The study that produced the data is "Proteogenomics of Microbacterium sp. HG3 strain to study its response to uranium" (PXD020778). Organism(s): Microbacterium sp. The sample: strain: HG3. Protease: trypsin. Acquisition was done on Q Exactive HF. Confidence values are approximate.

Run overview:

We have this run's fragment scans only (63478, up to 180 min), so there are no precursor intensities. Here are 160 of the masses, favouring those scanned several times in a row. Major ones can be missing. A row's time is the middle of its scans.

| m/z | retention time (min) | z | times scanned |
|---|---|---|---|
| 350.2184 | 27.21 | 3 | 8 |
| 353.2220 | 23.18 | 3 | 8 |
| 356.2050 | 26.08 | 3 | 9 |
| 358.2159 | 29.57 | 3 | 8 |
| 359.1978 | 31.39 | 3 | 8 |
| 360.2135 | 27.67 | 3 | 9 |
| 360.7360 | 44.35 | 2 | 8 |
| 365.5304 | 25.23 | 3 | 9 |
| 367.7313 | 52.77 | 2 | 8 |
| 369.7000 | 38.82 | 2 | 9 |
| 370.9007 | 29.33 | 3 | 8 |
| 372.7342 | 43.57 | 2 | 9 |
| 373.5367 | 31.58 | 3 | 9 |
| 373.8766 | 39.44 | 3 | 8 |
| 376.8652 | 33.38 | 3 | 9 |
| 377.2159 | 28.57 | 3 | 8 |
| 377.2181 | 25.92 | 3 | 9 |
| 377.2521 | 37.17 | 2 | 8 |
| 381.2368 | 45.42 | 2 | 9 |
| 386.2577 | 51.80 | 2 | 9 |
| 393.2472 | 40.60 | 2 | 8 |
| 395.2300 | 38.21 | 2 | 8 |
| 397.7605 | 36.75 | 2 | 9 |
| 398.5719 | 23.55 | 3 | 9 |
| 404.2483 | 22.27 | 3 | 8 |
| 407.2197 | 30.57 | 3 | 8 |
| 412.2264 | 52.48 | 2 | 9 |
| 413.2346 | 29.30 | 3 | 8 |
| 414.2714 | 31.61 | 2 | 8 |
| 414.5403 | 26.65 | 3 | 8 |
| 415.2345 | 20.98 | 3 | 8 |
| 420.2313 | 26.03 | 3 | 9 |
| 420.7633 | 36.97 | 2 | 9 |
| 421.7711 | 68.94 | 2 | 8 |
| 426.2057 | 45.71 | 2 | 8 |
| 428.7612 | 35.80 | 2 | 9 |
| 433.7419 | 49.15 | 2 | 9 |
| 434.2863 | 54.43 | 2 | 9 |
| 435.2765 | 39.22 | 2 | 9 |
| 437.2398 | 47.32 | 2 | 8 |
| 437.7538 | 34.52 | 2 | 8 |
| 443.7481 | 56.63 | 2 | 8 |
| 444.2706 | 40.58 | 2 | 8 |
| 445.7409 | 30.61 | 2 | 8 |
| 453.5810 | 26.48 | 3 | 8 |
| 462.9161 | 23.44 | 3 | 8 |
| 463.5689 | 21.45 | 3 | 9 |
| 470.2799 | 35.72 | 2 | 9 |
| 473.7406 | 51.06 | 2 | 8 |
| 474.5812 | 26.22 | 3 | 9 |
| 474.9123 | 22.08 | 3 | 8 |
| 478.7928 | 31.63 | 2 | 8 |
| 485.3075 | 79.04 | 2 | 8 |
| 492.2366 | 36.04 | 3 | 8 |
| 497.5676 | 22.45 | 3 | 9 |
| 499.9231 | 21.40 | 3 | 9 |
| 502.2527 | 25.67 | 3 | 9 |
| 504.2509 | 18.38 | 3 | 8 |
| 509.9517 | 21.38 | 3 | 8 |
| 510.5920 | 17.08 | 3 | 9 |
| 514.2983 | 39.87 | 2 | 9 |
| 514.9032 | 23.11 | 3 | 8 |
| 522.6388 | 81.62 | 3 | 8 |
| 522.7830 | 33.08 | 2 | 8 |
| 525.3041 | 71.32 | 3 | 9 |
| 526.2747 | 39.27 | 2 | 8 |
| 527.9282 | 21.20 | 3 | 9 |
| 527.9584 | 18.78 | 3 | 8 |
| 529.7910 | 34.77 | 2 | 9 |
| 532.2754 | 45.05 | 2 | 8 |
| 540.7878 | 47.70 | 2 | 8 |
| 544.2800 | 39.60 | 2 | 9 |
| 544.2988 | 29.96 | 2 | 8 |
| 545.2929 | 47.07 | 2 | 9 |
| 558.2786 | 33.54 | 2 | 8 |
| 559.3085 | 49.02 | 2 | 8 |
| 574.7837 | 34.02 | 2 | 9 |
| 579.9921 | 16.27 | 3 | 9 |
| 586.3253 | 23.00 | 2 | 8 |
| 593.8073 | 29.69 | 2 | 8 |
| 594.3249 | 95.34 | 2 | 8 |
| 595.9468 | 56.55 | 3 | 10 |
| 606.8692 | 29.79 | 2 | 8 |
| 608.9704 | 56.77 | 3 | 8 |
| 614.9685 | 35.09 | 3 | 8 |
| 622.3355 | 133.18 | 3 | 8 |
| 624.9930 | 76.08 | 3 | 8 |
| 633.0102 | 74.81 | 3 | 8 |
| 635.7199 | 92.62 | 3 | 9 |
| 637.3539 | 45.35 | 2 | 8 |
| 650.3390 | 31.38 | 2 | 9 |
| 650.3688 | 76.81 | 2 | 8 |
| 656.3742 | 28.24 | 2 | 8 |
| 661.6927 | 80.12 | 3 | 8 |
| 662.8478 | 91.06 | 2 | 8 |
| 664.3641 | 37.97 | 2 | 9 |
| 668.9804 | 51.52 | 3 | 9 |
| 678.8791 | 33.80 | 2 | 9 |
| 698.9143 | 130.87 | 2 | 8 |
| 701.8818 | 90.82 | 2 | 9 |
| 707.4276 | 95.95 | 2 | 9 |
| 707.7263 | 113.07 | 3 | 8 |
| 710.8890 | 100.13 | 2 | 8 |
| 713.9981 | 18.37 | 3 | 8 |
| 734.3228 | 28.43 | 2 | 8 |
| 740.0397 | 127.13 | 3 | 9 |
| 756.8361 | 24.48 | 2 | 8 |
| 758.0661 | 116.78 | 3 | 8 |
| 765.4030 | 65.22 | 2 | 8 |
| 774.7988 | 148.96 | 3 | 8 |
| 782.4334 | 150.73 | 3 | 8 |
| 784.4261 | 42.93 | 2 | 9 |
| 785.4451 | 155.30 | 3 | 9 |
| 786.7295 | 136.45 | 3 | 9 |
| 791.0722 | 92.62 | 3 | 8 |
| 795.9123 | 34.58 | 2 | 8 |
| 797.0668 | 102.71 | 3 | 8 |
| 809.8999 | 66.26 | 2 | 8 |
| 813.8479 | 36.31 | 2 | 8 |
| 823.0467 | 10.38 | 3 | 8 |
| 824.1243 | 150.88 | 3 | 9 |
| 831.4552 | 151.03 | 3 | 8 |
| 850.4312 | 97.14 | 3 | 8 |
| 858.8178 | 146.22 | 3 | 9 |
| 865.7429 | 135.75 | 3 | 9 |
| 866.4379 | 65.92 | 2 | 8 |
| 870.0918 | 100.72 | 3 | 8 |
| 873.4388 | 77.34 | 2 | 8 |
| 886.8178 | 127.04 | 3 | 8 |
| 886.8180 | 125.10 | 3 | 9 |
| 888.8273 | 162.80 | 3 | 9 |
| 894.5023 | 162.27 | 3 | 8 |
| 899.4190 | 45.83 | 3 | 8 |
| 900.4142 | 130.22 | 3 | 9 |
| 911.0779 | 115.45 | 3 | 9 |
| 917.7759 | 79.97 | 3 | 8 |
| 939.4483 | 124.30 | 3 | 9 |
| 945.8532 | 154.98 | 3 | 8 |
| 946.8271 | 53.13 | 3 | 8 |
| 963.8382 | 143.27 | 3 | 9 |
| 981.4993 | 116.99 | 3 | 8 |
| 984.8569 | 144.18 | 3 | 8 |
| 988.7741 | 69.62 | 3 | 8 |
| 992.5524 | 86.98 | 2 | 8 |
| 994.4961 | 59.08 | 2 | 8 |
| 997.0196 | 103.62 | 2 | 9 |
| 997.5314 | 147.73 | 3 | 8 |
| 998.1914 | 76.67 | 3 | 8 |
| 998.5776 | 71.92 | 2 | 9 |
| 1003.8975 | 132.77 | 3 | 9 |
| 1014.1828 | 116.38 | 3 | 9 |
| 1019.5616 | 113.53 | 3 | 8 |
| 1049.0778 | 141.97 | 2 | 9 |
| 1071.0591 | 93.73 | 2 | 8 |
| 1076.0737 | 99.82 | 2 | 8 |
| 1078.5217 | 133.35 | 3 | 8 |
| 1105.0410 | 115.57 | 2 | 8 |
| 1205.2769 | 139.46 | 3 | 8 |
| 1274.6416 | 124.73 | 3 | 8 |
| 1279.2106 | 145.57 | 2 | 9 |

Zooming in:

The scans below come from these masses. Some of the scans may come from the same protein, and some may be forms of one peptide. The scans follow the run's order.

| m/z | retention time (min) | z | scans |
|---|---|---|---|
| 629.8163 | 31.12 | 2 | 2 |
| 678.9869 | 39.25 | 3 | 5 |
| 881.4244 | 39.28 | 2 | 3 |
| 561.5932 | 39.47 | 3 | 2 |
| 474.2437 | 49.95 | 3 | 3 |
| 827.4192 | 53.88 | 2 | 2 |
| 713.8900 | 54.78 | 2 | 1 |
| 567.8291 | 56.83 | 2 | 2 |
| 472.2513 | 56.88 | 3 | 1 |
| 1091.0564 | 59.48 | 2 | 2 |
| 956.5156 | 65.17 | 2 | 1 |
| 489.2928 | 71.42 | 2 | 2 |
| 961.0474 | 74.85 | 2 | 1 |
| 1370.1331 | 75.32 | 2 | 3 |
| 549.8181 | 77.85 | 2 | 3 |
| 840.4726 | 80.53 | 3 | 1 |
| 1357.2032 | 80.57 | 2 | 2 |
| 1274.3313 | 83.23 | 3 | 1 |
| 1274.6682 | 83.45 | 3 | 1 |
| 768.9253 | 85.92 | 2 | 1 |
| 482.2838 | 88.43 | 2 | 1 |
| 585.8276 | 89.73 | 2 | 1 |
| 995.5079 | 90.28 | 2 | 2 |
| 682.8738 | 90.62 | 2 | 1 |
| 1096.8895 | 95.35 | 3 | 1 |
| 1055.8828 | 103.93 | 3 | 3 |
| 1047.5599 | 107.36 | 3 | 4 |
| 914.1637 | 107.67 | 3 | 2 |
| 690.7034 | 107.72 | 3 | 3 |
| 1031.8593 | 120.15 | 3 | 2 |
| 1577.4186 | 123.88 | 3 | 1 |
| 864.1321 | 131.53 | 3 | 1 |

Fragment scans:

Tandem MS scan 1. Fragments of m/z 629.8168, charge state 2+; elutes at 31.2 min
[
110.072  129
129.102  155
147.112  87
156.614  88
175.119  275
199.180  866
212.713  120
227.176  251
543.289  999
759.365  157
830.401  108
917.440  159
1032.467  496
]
Candidate peptides: {"LLDSATDPAAER": "99%"}
Protein: SDR family oxidoreductase (NMQ05_16080, A0ACD4B554, Microbacterium maritypicum)
Assignments:
* 175.12 = y1
* 199.18 = a2
* 227.18 = b2
* 543.29 = y5
* 759.37 = y7
* 830.40 = y8
* 917.44 = y9
* 1032.47 = y10

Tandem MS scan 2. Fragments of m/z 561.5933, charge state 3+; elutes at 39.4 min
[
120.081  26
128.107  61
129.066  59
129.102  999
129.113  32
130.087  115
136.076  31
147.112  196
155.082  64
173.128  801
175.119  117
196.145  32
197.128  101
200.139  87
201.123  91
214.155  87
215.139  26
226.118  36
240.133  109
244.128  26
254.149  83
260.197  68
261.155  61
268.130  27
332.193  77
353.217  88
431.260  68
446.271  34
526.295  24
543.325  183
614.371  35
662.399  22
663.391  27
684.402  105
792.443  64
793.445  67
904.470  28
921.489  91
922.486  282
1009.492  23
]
Candidate peptides: none found

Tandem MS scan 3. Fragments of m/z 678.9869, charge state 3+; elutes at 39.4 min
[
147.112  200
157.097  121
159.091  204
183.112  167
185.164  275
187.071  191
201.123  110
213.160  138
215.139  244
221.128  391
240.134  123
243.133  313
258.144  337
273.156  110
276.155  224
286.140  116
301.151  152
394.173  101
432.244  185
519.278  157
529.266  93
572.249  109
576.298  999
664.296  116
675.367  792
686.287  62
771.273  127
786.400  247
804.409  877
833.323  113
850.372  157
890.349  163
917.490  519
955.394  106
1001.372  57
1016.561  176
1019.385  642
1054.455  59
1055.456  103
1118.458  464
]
Candidate peptides: {"TFGHENM[Oxidation]GEVIEVGSGVEK": "99%"}
Assignments:
* 147.11 = y1
* 157.10 = VG internal
* 185.16 = VI-CO internal
* 187.07 = GE internal
* 213.16 = VI internal
* 215.14 = IE-CO internal
* 221.13 = a2
* 243.13 = IE internal
* 258.14 = y2-H2O
* 276.16 = y2
* 286.14 = GEV internal
* 301.15 = VGSG internal
* 432.24 = y4
* 519.28 = y5
* 572.25 = b5
* 576.30 = y6
* 675.37 = y7
* 686.29 = b6
* 786.40 = y8-H2O
* 804.41 = y8
* 833.32 = b7
* 890.35 = b8
* 917.49 = y9
* 955.39 = b9-CH4SO
* 1001.37 = b9-H2O
* 1016.56 = y10
* 1019.39 = b9
* 1054.46 = b10-CH4SO
* 1118.46 = b10

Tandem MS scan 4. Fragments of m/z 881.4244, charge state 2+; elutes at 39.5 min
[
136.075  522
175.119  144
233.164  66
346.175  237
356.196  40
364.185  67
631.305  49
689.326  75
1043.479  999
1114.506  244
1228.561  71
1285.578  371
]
Candidate peptides: {"ISYLGNAPAADEQQER": "90%"}
Protein: Na+/H+ antiporter subunit D (NMQ05_00315, A0ACD4B6P0, Microbacterium maritypicum)
Assignments:
* 136.08 = Imm-Y
* 175.12 = y1
* 346.18 = b3-H2O
* 356.20 = LGNA internal
* 364.19 = b3
* 631.31 = b6-NH3
* 689.33 = y5
* 1043.48 = y9
* 1114.51 = y10
* 1228.56 = y11
* 1285.58 = y12

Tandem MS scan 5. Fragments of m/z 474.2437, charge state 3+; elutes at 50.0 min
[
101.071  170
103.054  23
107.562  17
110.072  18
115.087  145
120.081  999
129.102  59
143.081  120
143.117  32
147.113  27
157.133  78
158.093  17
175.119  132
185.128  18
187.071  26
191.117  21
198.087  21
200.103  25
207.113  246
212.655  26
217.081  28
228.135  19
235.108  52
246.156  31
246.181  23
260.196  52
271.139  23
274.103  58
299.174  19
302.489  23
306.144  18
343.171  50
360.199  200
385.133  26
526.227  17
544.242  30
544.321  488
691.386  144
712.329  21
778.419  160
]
Candidate peptides: {"AAQSEGVSFALNAR": "99%"}
Assignments:
* 101.07 = Imm-Q
* 115.09 = a2
* 120.08 = Imm-F
* 143.08 = b2
* 157.13 = AL-CO internal
* 158.09 = y1-NH3
* 175.12 = y1
* 185.13 = AL internal
* 187.07 = EG internal
* 200.10 = AQ internal
* 207.11 = SF-CO internal
* 217.08 = SE internal
* 228.14 = LN internal
* 235.11 = SF internal
* 246.16 = y2
* 271.14 = b3
* 274.10 = SEG internal
* 299.17 = ALN internal
* 306.14 = SFA internal
* 343.17 = y3-NH3
* 360.20 = y3
* 526.23 = b6-H2O
* 544.24 = b6
* 544.32 = y5
* 691.39 = y6
* 712.33 = b8-H2O
* 778.42 = y7

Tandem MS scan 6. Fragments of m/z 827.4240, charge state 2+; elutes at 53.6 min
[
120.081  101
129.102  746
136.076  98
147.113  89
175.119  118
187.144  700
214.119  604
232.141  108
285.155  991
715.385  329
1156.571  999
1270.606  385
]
Candidate peptides: {"VNAVNPGTADTPWVGR": "90%"}
Protein: SDR family oxidoreductase (NMQ05_16080, A0ACD4B554, Microbacterium maritypicum)
Assignments:
* 175.12 = y1
* 214.12 = b2
* 232.14 = y2
* 285.16 = b3
* 715.39 = y6
* 1156.57 = y11
* 1270.61 = y12

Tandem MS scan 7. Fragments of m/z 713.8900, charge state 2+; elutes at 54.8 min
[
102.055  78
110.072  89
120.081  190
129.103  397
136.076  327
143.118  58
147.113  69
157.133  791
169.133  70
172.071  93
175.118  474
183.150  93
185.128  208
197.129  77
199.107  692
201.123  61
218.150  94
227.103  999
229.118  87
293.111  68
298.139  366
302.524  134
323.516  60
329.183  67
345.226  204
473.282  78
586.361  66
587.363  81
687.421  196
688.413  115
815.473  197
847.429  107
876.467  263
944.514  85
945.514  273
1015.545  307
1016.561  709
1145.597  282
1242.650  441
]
Candidate peptides: {"ALPEAEQTLQGIR picked at isotope +1": "99%"}
Assignments:
* 102.06 = Imm-E
* 157.13 = a2
* 175.12 = y1
* 185.13 = b2
* 298.14 = PEA internal
* 345.23 = y3
* 473.28 = y4
* 586.36 = y5
* 587.36 = y5 iso1
* 687.42 = y6
* 815.47 = y7
* 944.51 = y8
* 945.51 = y8 iso1
* 1015.55 = y9

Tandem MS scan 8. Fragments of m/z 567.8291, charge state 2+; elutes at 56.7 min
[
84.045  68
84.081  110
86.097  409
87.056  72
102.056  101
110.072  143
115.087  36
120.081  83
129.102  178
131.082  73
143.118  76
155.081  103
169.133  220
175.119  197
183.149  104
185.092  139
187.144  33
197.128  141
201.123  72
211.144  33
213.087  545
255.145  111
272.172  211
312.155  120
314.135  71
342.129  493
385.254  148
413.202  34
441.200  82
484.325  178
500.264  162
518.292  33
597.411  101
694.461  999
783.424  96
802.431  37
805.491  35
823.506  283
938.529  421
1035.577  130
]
Candidate peptides: {"VPDEPIVLPR": "99%"}
Assignments:
* 84.05 = Imm-E-H2O
* 86.10 = Imm-L/I
* 102.06 = Imm-E
* 169.13 = a2
* 175.12 = y1
* 183.15 = PI-CO internal
* 185.09 = PD-CO internal
* 197.13 = b2
* 211.14 = PI internal
* 213.09 = PD internal
* 255.15 = y2-NH3
* 272.17 = y2
* 312.16 = b3
* 342.13 = PDE internal
* 385.25 = y3
* 413.20 = a4
* 441.20 = b4
* 484.33 = y4
* 518.29 = y9++
* 597.41 = y5
* 694.46 = y6
* 805.49 = y7-H2O
* 823.51 = y7
* 938.53 = y8
* 1035.58 = y9

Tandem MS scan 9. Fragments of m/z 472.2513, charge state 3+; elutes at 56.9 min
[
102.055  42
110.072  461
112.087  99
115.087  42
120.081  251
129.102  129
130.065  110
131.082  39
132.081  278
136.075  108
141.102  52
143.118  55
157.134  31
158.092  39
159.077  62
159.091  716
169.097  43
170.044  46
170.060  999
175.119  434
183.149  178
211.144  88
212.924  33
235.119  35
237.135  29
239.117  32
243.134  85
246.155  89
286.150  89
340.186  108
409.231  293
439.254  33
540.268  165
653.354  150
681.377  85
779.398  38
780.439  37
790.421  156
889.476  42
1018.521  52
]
Candidate peptides: {"WPLEVHLMPHR": "99%"}
Protein: Galactose-1-phosphate uridylyltransferase (galT, A0A4Y4BC72, Microbacterium maritypicum)
Assignments:
* 102.06 = Imm-E
* 110.07 = Imm-H
* 112.09 = Imm-R-NH3
* 158.09 = y1-NH3
* 159.09 = Imm-W
* 175.12 = y1
* 183.15 = PL-CO internal
* 211.14 = PL internal
* 235.12 = PH internal
* 237.14 = VH internal
* 243.13 = LE internal
* 340.19 = PLE internal
* 409.23 = y3
* 439.25 = PLEV internal
* 540.27 = y4
* 653.35 = y5
* 790.42 = y6
* 889.48 = y7
* 1018.52 = y8

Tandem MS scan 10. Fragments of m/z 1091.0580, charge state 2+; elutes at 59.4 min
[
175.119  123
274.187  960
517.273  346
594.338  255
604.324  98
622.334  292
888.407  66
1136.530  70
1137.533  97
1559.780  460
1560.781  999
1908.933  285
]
Candidate peptides: {"VGAGLSHPNVLTFGQADGADVR": "90%"}
Assignments:
* 175.12 = y1
* 274.19 = y2
* 517.27 = y5
* 594.34 = a7
* 604.32 = b7-H2O
* 622.33 = b7
* 888.41 = y9
* 1136.53 = y11
* 1137.53 = y11 iso1
* 1559.78 = y15

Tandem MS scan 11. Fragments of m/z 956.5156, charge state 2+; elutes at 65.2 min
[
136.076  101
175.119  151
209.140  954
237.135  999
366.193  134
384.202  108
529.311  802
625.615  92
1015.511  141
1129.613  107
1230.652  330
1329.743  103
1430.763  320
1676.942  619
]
Candidate peptides: {"HVFVTVTLGNTVDPASVR": "90%"}
Assignments:
* 175.12 = y1
* 209.14 = a2
* 237.14 = b2
* 366.19 = b3-H2O
* 384.20 = b3
* 529.31 = y5
* 1015.51 = y10

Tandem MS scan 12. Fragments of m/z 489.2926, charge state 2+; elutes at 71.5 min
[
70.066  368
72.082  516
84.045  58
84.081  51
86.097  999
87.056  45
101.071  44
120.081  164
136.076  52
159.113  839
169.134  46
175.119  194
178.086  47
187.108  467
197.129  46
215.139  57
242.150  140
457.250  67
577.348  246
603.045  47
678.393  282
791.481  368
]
Candidate peptides: {"SVLTAAFLR": "99%"}
Assignments:
* 72.08 = Imm-V
* 86.10 = Imm-L/I
* 120.08 = Imm-F
* 159.11 = a2
* 175.12 = y1
* 187.11 = b2
* 197.13 = LT-H2O internal
* 215.14 = LT internal
* 577.35 = y5
* 678.39 = y6
* 791.48 = y7

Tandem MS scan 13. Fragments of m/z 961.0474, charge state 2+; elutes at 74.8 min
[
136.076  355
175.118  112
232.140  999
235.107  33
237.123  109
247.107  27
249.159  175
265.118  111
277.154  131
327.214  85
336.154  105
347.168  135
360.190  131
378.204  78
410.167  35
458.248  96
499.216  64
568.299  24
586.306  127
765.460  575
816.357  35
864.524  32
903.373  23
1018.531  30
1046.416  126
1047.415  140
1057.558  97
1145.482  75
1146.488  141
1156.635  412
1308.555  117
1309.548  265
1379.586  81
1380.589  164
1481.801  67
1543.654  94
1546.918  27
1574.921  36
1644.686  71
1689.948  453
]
Candidate peptides: {"IGRLPIDVPAGVTVSVDGR": "90%"}
Protein: Large ribosomal subunit protein uL6 (rplF, A0AAJ5V9Y4, Microbacterium maritypicum)
Assignments:
* 175.12 = y1
* 232.14 = y2
* 327.21 = b3
* 347.17 = y3
* 765.46 = b7
* 864.52 = b8
* 1057.56 = y11
* 1156.64 = y12
* 1481.80 = y15
* 1546.92 = a16
* 1574.92 = b16
* 1689.95 = b17
Likely co-fragmented peptide: IYTYAYVDDDDQPWR (2+), giving b2 277.15, b3 378.20, y3 458.25, y4 586.31, y6 816.36, y8 1046.42, y9 1145.48, y11 1379.59

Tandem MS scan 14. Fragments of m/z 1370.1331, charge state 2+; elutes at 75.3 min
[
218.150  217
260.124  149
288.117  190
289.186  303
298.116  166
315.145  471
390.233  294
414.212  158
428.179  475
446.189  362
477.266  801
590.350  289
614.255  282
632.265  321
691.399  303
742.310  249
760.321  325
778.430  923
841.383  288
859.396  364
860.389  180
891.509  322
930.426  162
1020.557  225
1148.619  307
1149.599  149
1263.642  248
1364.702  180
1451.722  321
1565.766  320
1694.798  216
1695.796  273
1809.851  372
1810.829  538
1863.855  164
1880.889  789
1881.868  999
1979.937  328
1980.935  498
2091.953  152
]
Candidate peptides: {"SATGEWQVADENSTDQEISTLSTAAK": "99%"}
Assignments:
* 218.15 = y2
* 260.12 = b3
* 288.12 = TGE internal
* 289.19 = y3
* 315.15 = WQ internal
* 390.23 = y4
* 414.21 = WQV internal
* 428.18 = b5-H2O
* 446.19 = b5
* 477.27 = y5
* 590.35 = y6
* 614.26 = b6-H2O
* 632.27 = b6
* 691.40 = y7
* 742.31 = b7-H2O
* 760.32 = b7
* 778.43 = y8
* 841.38 = b8-H2O
* 859.40 = b8
* 891.51 = y9
* 930.43 = b9
* 1020.56 = y10
* 1148.62 = y11
* 1263.64 = y12
* 1364.70 = y13
* 1451.72 = y14
* 1565.77 = y15
* 1694.80 = y16
* 1695.80 = y16 iso1
* 1809.85 = y17
* 1863.86 = y18-NH3
* 1880.89 = y18
* 1979.94 = y19
* 1980.94 = y19 iso1

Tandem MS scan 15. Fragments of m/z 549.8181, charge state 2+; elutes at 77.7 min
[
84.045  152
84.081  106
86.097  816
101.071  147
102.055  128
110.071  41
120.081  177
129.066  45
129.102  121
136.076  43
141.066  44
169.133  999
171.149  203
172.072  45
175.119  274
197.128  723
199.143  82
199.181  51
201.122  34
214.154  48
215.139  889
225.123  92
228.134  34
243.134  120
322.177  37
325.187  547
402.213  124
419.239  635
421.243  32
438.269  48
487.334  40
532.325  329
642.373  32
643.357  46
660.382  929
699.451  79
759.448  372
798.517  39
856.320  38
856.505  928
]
Candidate peptides: {"ELPVQIPFR": "99%"}
Assignments:
* 84.05 = Imm-E-H2O
* 86.10 = Imm-L/I
* 101.07 = Imm-Q
* 102.06 = a1
* 120.08 = Imm-F
* 169.13 = PV-CO internal
* 175.12 = y1
* 197.13 = PV internal
* 215.14 = a2
* 225.12 = b2-H2O
* 228.13 = VQ internal
* 243.13 = b2
* 322.18 = b3-H2O
* 325.19 = PVQ internal
* 402.21 = y3-NH3
* 419.24 = y3
* 421.24 = b4-H2O
* 438.27 = LPVQ internal
* 532.33 = y4
* 643.36 = y5-NH3
* 660.38 = y5
* 759.45 = y6
* 856.51 = y7

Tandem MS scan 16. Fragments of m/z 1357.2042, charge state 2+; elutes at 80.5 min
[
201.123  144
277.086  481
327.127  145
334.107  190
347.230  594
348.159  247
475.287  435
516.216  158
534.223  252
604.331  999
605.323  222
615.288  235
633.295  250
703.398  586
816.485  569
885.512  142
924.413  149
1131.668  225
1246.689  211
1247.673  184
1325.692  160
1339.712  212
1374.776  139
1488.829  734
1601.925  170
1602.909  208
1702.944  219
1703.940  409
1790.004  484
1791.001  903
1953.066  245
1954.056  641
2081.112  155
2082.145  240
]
Candidate peptides: {"SIM[Oxidation]EGVQYSTINKDTTLLVEQSIK": "99%"}
Assignments:
* 201.12 = b2
* 277.09 = M[Oxidation]E internal
* 334.11 = M[Oxidation]EG internal
* 347.23 = y3
* 348.16 = b3
* 475.29 = y4
* 516.22 = b5-H2O
* 534.22 = b5
* 604.33 = y5
* 615.29 = b6-H2O
* 633.30 = b6
* 703.40 = y6
* 816.49 = y7
* 924.41 = b8
* 1131.67 = y10
* 1246.69 = y11
* 1374.78 = y12
* 1488.83 = y13
* 1601.93 = y14
* 1702.94 = y15
* 1703.94 = y15 iso1
* 1790.00 = y16
* 1791.00 = y16 iso1
* 1953.07 = y17
* 2081.11 = y18

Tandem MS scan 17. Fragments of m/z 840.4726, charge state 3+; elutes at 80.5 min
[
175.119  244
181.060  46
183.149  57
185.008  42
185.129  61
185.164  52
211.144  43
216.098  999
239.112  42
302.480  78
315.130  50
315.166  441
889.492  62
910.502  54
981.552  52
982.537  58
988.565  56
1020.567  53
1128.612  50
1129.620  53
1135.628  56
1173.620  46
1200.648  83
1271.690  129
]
Candidate peptides: {"SQVIAVTHLAQVAAFANNHLSVVK picked at isotope +2": "80%"}
Protein: DNA repair protein RecN (recN, A0AAJ6AQU4, Microbacterium maritypicum), if the peptide is right
Assignments:
* 185.13 = IA internal
* 216.10 = b2
* 239.11 = TH internal
* 315.17 = b3
* 910.50 = y8
* 981.55 = y9
* 1020.57 = b10
* 1128.61 = y10
* 1129.62 = y10 iso1

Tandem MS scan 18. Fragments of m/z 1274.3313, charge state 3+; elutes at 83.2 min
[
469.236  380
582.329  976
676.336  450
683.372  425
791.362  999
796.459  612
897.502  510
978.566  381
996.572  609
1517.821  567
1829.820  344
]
Candidate peptides: {"GPKGELTLTVASPIEVAVEENQVLVSRPDDERESR picked at isotope +1": "55%"}
Protein: Large ribosomal subunit protein uL6 (rplF, A0AAJ5V9Y4, Microbacterium maritypicum), if the peptide is right
Assignments:
* 469.24 = b5
* 582.33 = b6
* 676.34 = y5
* 683.37 = b7
* 791.36 = y6
* 796.46 = b8
* 897.50 = b9
* 978.57 = b10-H2O
* 996.57 = b10

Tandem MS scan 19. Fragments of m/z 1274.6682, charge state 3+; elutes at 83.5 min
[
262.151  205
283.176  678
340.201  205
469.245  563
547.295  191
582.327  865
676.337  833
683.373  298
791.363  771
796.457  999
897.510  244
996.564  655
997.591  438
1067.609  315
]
Candidate peptides: {"GPKGELTLTVASPIEVAVEENQVLVSRPDDERESR picked at isotope +2": "85%"}
Protein: Large ribosomal subunit protein uL6 (rplF, A0AAJ5V9Y4, Microbacterium maritypicum)
Assignments:
* 262.15 = y2
* 283.18 = b3
* 340.20 = b4
* 469.25 = b5
* 547.30 = y4
* 582.33 = b6
* 676.34 = y5
* 683.37 = b7
* 791.36 = y6
* 796.46 = b8
* 897.51 = b9
* 996.56 = b10
* 1067.61 = b11

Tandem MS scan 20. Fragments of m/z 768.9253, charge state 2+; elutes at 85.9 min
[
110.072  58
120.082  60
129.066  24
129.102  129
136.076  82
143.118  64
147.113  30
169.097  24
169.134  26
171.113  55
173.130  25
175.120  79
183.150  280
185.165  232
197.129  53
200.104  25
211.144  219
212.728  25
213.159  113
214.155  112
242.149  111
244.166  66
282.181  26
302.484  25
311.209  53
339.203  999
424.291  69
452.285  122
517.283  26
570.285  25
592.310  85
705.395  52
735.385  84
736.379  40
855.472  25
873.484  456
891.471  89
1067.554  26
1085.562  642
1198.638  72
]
Candidate peptides: {"PLQIPDPALGTWTK": "99%"}
Assignments:
* 129.10 = y1-H2O
* 143.12 = LG-CO internal
* 147.11 = y1
* 169.10 = PA internal
* 171.11 = LG internal
* 183.15 = a2
* 211.14 = b2
* 214.16 = LQ-CO internal
* 242.15 = LQ internal
* 282.18 = PAL internal
* 311.21 = a3
* 339.20 = b3
* 424.29 = a4
* 452.29 = b4
* 517.28 = y4-H2O
* 592.31 = y5
* 705.40 = y6
* 855.47 = y8-H2O
* 873.48 = y8
* 1067.55 = y10-H2O
* 1085.56 = y10
* 1198.64 = y11

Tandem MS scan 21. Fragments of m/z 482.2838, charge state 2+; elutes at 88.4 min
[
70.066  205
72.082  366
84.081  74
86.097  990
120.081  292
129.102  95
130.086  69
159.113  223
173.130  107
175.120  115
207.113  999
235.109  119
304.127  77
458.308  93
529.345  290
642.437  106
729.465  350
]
Candidate peptides: {"SFSLAGLLR": "99%"}
Protein: Uncharacterized protein (NMQ05_05090, A0ACD4B9C1, Microbacterium maritypicum)
Assignments:
* 86.10 = Imm-L/I
* 120.08 = Imm-F
* 175.12 = y1
* 207.11 = a2
* 235.11 = b2
* 304.13 = b3-H2O
* 458.31 = y4
* 529.35 = y5
* 642.44 = y6
* 729.47 = y7

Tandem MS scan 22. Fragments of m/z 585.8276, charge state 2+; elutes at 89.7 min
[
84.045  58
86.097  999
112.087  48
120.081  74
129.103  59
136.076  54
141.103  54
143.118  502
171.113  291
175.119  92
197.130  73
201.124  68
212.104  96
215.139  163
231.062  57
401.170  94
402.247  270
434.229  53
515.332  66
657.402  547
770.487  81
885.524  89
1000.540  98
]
Candidate peptides: {"GLDDLAALGLGR": "99%"}
Protein: Galactose-1-phosphate uridylyltransferase (galT, A0A4Y4BC72, Microbacterium maritypicum)
Assignments:
* 86.10 = Imm-L/I
* 112.09 = Imm-R-NH3
* 143.12 = a2
* 171.11 = b2
* 175.12 = y1
* 231.06 = DD internal
* 401.17 = b4
* 402.25 = y4
* 515.33 = y5
* 657.40 = y7
* 770.49 = y8
* 885.52 = y9
* 1000.54 = y10

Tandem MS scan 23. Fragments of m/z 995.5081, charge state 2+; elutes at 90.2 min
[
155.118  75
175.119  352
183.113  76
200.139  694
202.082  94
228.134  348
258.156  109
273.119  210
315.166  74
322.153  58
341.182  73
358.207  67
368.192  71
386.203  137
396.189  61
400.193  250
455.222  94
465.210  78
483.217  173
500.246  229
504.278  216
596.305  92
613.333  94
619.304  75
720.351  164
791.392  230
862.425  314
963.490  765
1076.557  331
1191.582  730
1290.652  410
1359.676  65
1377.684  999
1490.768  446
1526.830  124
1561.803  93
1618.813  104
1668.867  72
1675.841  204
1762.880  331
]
Candidate peptides: {"NISGGALSVDLTAATDTLDR": "99%"}
Assignments:
* 175.12 = y1
* 200.14 = a2
* 202.08 = SGG internal
* 228.13 = b2
* 273.12 = y2-NH3
* 315.17 = b3
* 386.20 = y3-NH3
* 483.22 = b6-NH3
* 500.25 = b6
* 504.28 = y4
* 613.33 = b7
* 619.30 = y5
* 720.35 = y6
* 791.39 = y7
* 862.43 = y8
* 1076.56 = y10
* 1191.58 = y11
* 1290.65 = y12
* 1359.68 = y13-H2O
* 1377.68 = y13
* 1490.77 = y14
* 1561.80 = y15
* 1618.81 = y16
* 1675.84 = y17
* 1762.88 = y18

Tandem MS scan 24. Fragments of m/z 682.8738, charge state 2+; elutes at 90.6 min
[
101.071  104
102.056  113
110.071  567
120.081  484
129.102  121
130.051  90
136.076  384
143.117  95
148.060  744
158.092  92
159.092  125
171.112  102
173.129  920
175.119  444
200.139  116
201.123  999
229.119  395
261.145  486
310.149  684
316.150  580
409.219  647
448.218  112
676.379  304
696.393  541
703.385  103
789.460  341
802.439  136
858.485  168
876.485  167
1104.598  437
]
Candidate peptides: {"TAHVPGLLSLDLE": "99%"}
Assignments:
* 102.06 = Imm-E
* 110.07 = Imm-H
* 130.05 = y1-H2O
* 143.12 = GL-CO internal
* 148.06 = y1
* 171.11 = GL internal
* 173.13 = LS-CO internal
* 201.12 = LS internal
* 229.12 = LD internal
* 261.15 = y2
* 310.15 = b3
* 316.15 = SLD internal
* 409.22 = b4
* 676.38 = b7
* 789.46 = b8
* 858.49 = b9-H2O
* 876.49 = b9
* 1104.60 = b11

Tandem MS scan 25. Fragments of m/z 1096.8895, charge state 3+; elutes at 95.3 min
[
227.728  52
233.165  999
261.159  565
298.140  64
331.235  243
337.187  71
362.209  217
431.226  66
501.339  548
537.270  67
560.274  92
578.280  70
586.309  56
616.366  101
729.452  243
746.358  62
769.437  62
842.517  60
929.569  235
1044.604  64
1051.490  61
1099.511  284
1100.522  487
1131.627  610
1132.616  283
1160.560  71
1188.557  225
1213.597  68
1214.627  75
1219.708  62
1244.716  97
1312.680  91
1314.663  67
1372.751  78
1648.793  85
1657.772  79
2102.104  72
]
Candidate peptides: {"LFTSESVTEGHPDKIC[Carbamidomethyl]DQISDSILDGLIAK": "90%"}
Protein: Methionine adenosyltransferase (metK, A0ACD4BAM5, Microbacterium maritypicum)
Assignments:
* 233.17 = a2
* 261.16 = b2
* 331.24 = y3
* 362.21 = b3
* 431.23 = b4-H2O
* 501.34 = y5
* 560.27 = b5-H2O
* 578.28 = b5
* 616.37 = y6
* 729.45 = y7
* 929.57 = y9
* 1044.60 = y10
* 1051.49 = b10
* 1131.63 = y11
* 1160.56 = a11
* 1188.56 = b11
* 1244.72 = y12
* 1312.68 = y24++
* 1372.75 = y13

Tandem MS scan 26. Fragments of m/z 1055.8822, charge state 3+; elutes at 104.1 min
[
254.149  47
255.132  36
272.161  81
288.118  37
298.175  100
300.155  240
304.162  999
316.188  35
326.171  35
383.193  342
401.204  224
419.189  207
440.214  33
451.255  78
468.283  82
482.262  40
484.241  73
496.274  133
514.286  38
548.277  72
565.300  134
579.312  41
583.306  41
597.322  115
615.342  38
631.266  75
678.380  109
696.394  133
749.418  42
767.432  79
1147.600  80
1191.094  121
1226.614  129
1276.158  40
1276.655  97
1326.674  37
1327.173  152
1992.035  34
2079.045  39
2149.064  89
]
Candidate peptides: {"GELTLTVASPIEVAVEENQVLVSRPDDER": "90%"}
Protein: Large ribosomal subunit protein uL6 (rplF, A0AAJ5V9Y4, Microbacterium maritypicum)
Assignments:
* 272.16 = a3
* 298.18 = SPI internal
* 300.16 = b3
* 304.16 = y2
* 316.19 = TLT internal
* 383.19 = b4-H2O
* 401.20 = b4
* 419.19 = y3
* 496.27 = b5-H2O
* 514.29 = b5
* 597.32 = b6-H2O
* 615.34 = b6
* 631.27 = y5
* 696.39 = b7-H2O
* 767.43 = b8-H2O
* 1147.60 = y20++
* 1191.09 = y21++
* 1226.61 = y22++
* 1276.16 = y23++
* 1276.66 = y23++ iso1
* 1326.67 = y24++

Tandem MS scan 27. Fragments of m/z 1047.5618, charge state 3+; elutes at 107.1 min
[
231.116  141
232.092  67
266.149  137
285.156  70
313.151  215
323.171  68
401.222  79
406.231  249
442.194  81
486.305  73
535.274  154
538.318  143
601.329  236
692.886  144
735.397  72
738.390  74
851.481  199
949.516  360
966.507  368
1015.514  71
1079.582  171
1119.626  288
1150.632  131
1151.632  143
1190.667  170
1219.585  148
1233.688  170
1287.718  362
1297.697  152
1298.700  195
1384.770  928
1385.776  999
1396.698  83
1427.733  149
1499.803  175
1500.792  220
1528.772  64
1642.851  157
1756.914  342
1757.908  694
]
Candidate peptides: {"GSSVEFALGFSHPVLIDPPAGITLTVEGTTK": "90%"}
Protein: Large ribosomal subunit protein uL6 (rplF, A0AAJ5V9Y4, Microbacterium maritypicum)
Assignments:
* 232.09 = b3
* 266.15 = PPA internal
* 313.15 = b4-H2O
* 323.17 = PPAG internal
* 406.23 = y4
* 442.19 = b5-H2O
* 535.27 = y5
* 692.89 = y14++
* 735.40 = y7
* 949.52 = y9
* 1119.63 = y11
* 1190.67 = y12
* 1219.59 = b12
* 1287.72 = y13
* 1384.77 = y14
* 1385.78 = y14 iso1
* 1499.80 = y15
* 1500.79 = a15
* 1528.77 = b15
* 1756.91 = b17
* 1757.91 = b17 iso1

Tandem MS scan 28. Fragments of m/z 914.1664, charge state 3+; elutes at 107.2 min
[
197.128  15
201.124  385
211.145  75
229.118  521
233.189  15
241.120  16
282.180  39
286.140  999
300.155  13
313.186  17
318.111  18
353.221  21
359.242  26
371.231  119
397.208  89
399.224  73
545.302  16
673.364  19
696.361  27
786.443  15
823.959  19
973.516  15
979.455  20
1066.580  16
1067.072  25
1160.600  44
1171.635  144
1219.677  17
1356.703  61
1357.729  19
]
Candidate peptides: {"DLGIPIADLADLIGGSPQHNAEVLRR": "90%"}
Protein: Anthranilate phosphoribosyltransferase (trpD1, A0A4Y4B3H3, Microbacterium maritypicum)
Assignments:
* 201.12 = a2
* 211.15 = IP internal
* 229.12 = b2
* 282.18 = PIA internal
* 286.14 = b3
* 300.16 = IAD internal
* 371.23 = a4
* 397.21 = PIAD internal
* 399.22 = b4
* 673.36 = y12-H2O++
* 823.96 = y15++
* 1171.64 = y22++
* 1219.68 = y10

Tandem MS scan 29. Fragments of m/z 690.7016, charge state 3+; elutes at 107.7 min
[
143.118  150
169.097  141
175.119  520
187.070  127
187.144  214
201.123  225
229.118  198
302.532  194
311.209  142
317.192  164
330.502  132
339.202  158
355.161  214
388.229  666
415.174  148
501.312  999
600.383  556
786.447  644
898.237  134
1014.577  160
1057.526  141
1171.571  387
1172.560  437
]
Candidate peptides: {"IGPAPAADSYLDIDAVIAAAR": "90%"}
Assignments:
* 143.12 = a2
* 169.10 = PA internal
* 175.12 = y1
* 187.07 = AD internal
* 201.12 = LD-CO internal
* 229.12 = LD internal
* 311.21 = a4
* 317.19 = y3
* 339.20 = b4
* 355.16 = PAAD internal
* 388.23 = y4
* 501.31 = y5
* 600.38 = y6
* 786.45 = y8
* 1014.58 = y10
* 1171.57 = b12

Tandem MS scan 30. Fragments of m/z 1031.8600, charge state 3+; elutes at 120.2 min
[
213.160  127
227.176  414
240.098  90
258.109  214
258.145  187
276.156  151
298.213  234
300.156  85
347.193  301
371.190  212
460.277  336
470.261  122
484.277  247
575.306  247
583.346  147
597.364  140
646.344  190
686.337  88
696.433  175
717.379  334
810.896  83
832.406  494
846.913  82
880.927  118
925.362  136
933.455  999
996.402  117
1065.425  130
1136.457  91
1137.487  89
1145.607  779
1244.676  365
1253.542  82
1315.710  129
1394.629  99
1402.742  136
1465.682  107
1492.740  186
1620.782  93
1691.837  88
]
Candidate peptides: {"LIAADLVSQAEHDEQASAVLVTDAADLAEK": "99%"}
Assignments:
* 213.16 = LV internal
* 227.18 = b2
* 240.10 = EQ-H2O internal
* 258.11 = EQ internal
* 258.15 = y2-H2O
* 276.16 = y2
* 298.21 = b3
* 300.16 = ADL internal
* 347.19 = y3
* 371.19 = IAAD internal
* 460.28 = y4
* 484.28 = b5
* 575.31 = y5
* 597.36 = b6
* 646.34 = y6
* 696.43 = b7
* 717.38 = y7
* 810.90 = b15++
* 832.41 = y8
* 880.93 = b17-H2O++
* 933.46 = y9
* 1145.61 = y11
* 1244.68 = y12
* 1315.71 = y13
* 1402.74 = y14
* 1492.74 = b14
* 1620.78 = b15
* 1691.84 = b16

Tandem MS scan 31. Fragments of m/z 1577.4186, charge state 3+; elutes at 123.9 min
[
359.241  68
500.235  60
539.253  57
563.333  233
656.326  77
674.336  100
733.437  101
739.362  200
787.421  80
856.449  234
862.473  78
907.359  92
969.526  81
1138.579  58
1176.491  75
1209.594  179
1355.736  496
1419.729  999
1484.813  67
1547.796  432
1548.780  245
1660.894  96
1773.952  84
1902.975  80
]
Candidate peptides: unidentified

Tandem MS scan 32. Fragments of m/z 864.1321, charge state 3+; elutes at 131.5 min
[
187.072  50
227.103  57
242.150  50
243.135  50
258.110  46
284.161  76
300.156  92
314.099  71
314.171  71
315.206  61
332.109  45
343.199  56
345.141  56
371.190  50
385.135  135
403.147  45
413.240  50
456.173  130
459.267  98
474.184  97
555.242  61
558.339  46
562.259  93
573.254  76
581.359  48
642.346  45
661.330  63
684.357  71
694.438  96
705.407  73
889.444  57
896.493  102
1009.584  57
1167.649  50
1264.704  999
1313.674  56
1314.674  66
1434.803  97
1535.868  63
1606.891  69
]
Candidate peptides: {"DAILEAAVPLPVSPDVLDIVGTGGDR picked at isotope +1": "90%"}
Protein: Anthranilate phosphoribosyltransferase (trpD1, A0A4Y4B3H3, Microbacterium maritypicum)
Assignments:
* 187.07 = b2
* 300.16 = b3
* 413.24 = b4
* 562.26 = y6
* 661.33 = y7
* 684.36 = b7
* 889.44 = y9
* 1313.67 = y13
* 1314.67 = y13 iso1

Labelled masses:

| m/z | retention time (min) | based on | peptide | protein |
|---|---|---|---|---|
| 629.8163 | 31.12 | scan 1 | LLDSATDPAAER | SDR family oxidoreductase (A0ACD4B554) |
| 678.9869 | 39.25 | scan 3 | TFGHENM[Oxidation]GEVIEVGSGVEK | - |
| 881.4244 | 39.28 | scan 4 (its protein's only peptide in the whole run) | ISYLGNAPAADEQQER | Na+/H+ antiporter subunit D (A0ACD4B6P0) (rests on one peptide) |
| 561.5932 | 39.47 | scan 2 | not assigned | - |
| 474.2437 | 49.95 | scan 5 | AAQSEGVSFALNAR | - |
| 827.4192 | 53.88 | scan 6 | VNAVNPGTADTPWVGR | SDR family oxidoreductase (A0ACD4B554) |
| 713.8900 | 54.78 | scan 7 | ALPEAEQTLQGIR picked at isotope +1 | - |
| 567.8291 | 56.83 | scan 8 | VPDEPIVLPR | - |
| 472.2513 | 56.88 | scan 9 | WPLEVHLMPHR | galT |
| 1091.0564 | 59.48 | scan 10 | VGAGLSHPNVLTFGQADGADVR | - |
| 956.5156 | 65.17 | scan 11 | HVFVTVTLGNTVDPASVR | - |
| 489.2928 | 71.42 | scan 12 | SVLTAAFLR | - |
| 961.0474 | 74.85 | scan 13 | IGRLPIDVPAGVTVSVDGR | rplF |
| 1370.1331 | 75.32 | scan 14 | SATGEWQVADENSTDQEISTLSTAAK | - |
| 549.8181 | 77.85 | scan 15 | ELPVQIPFR | - |
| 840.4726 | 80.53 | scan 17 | SQVIAVTHLAQVAAFANNHLSVVK picked at isotope +2 (uncertain) | recN, if the peptide is right |
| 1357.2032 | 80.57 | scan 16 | SIM[Oxidation]EGVQYSTINKDTTLLVEQSIK | - |
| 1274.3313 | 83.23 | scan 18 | GPKGELTLTVASPIEVAVEENQVLVSRPDDERESR picked at isotope +1 (uncertain) | rplF, if the peptide is right |
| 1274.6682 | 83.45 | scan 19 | GPKGELTLTVASPIEVAVEENQVLVSRPDDERESR picked at isotope +2 | rplF |
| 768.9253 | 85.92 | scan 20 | PLQIPDPALGTWTK | - |
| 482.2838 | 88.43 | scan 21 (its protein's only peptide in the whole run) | SFSLAGLLR | Uncharacterized protein (A0ACD4B9C1) (rests on one peptide) |
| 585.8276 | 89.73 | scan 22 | GLDDLAALGLGR | galT |
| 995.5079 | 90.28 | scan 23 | NISGGALSVDLTAATDTLDR | - |
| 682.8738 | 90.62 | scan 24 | TAHVPGLLSLDLE | - |
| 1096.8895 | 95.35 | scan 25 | LFTSESVTEGHPDKIC[Carbamidomethyl]DQISDSILDGLIAK | metK |
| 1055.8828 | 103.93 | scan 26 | GELTLTVASPIEVAVEENQVLVSRPDDER | rplF |
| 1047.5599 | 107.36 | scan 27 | GSSVEFALGFSHPVLIDPPAGITLTVEGTTK | rplF |
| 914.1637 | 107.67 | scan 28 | DLGIPIADLADLIGGSPQHNAEVLRR | trpD1 |
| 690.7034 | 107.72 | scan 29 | IGPAPAADSYLDIDAVIAAAR | - |
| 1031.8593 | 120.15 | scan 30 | LIAADLVSQAEHDEQASAVLVTDAADLAEK | - |
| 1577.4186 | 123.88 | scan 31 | not assigned | - |
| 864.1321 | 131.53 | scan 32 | DAILEAAVPLPVSPDVLDIVGTGGDR picked at isotope +1 | trpD1 |

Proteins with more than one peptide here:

- Scans 1 and 6: 2 peptides of SDR family oxidoreductase (NMQ05_16080, A0ACD4B554, Microbacterium maritypicum). These scans cover residues 175-202 of its 254 residues.
- Scans 9 and 22: 2 peptides of Galactose-1-phosphate uridylyltransferase (galT, A0A4Y4BC72, Microbacterium maritypicum). These scans cover residues 156-167 and 295-305 of its 418 residues.
- Scans 13, 19, 26 and 27: 4 peptides of Large ribosomal subunit protein uL6 (rplF, A0AAJ5V9Y4, Microbacterium maritypicum). These scans cover residues 4-22, 28-62 and 100-130 of its 178 residues. Scan 18 may belong here too.
- Scans 28 and 32: 2 peptides of Anthranilate phosphoribosyltransferase (trpD1, A0A4Y4B3H3, Microbacterium maritypicum). These scans cover residues 64-89 and 255-280 of its 356 residues.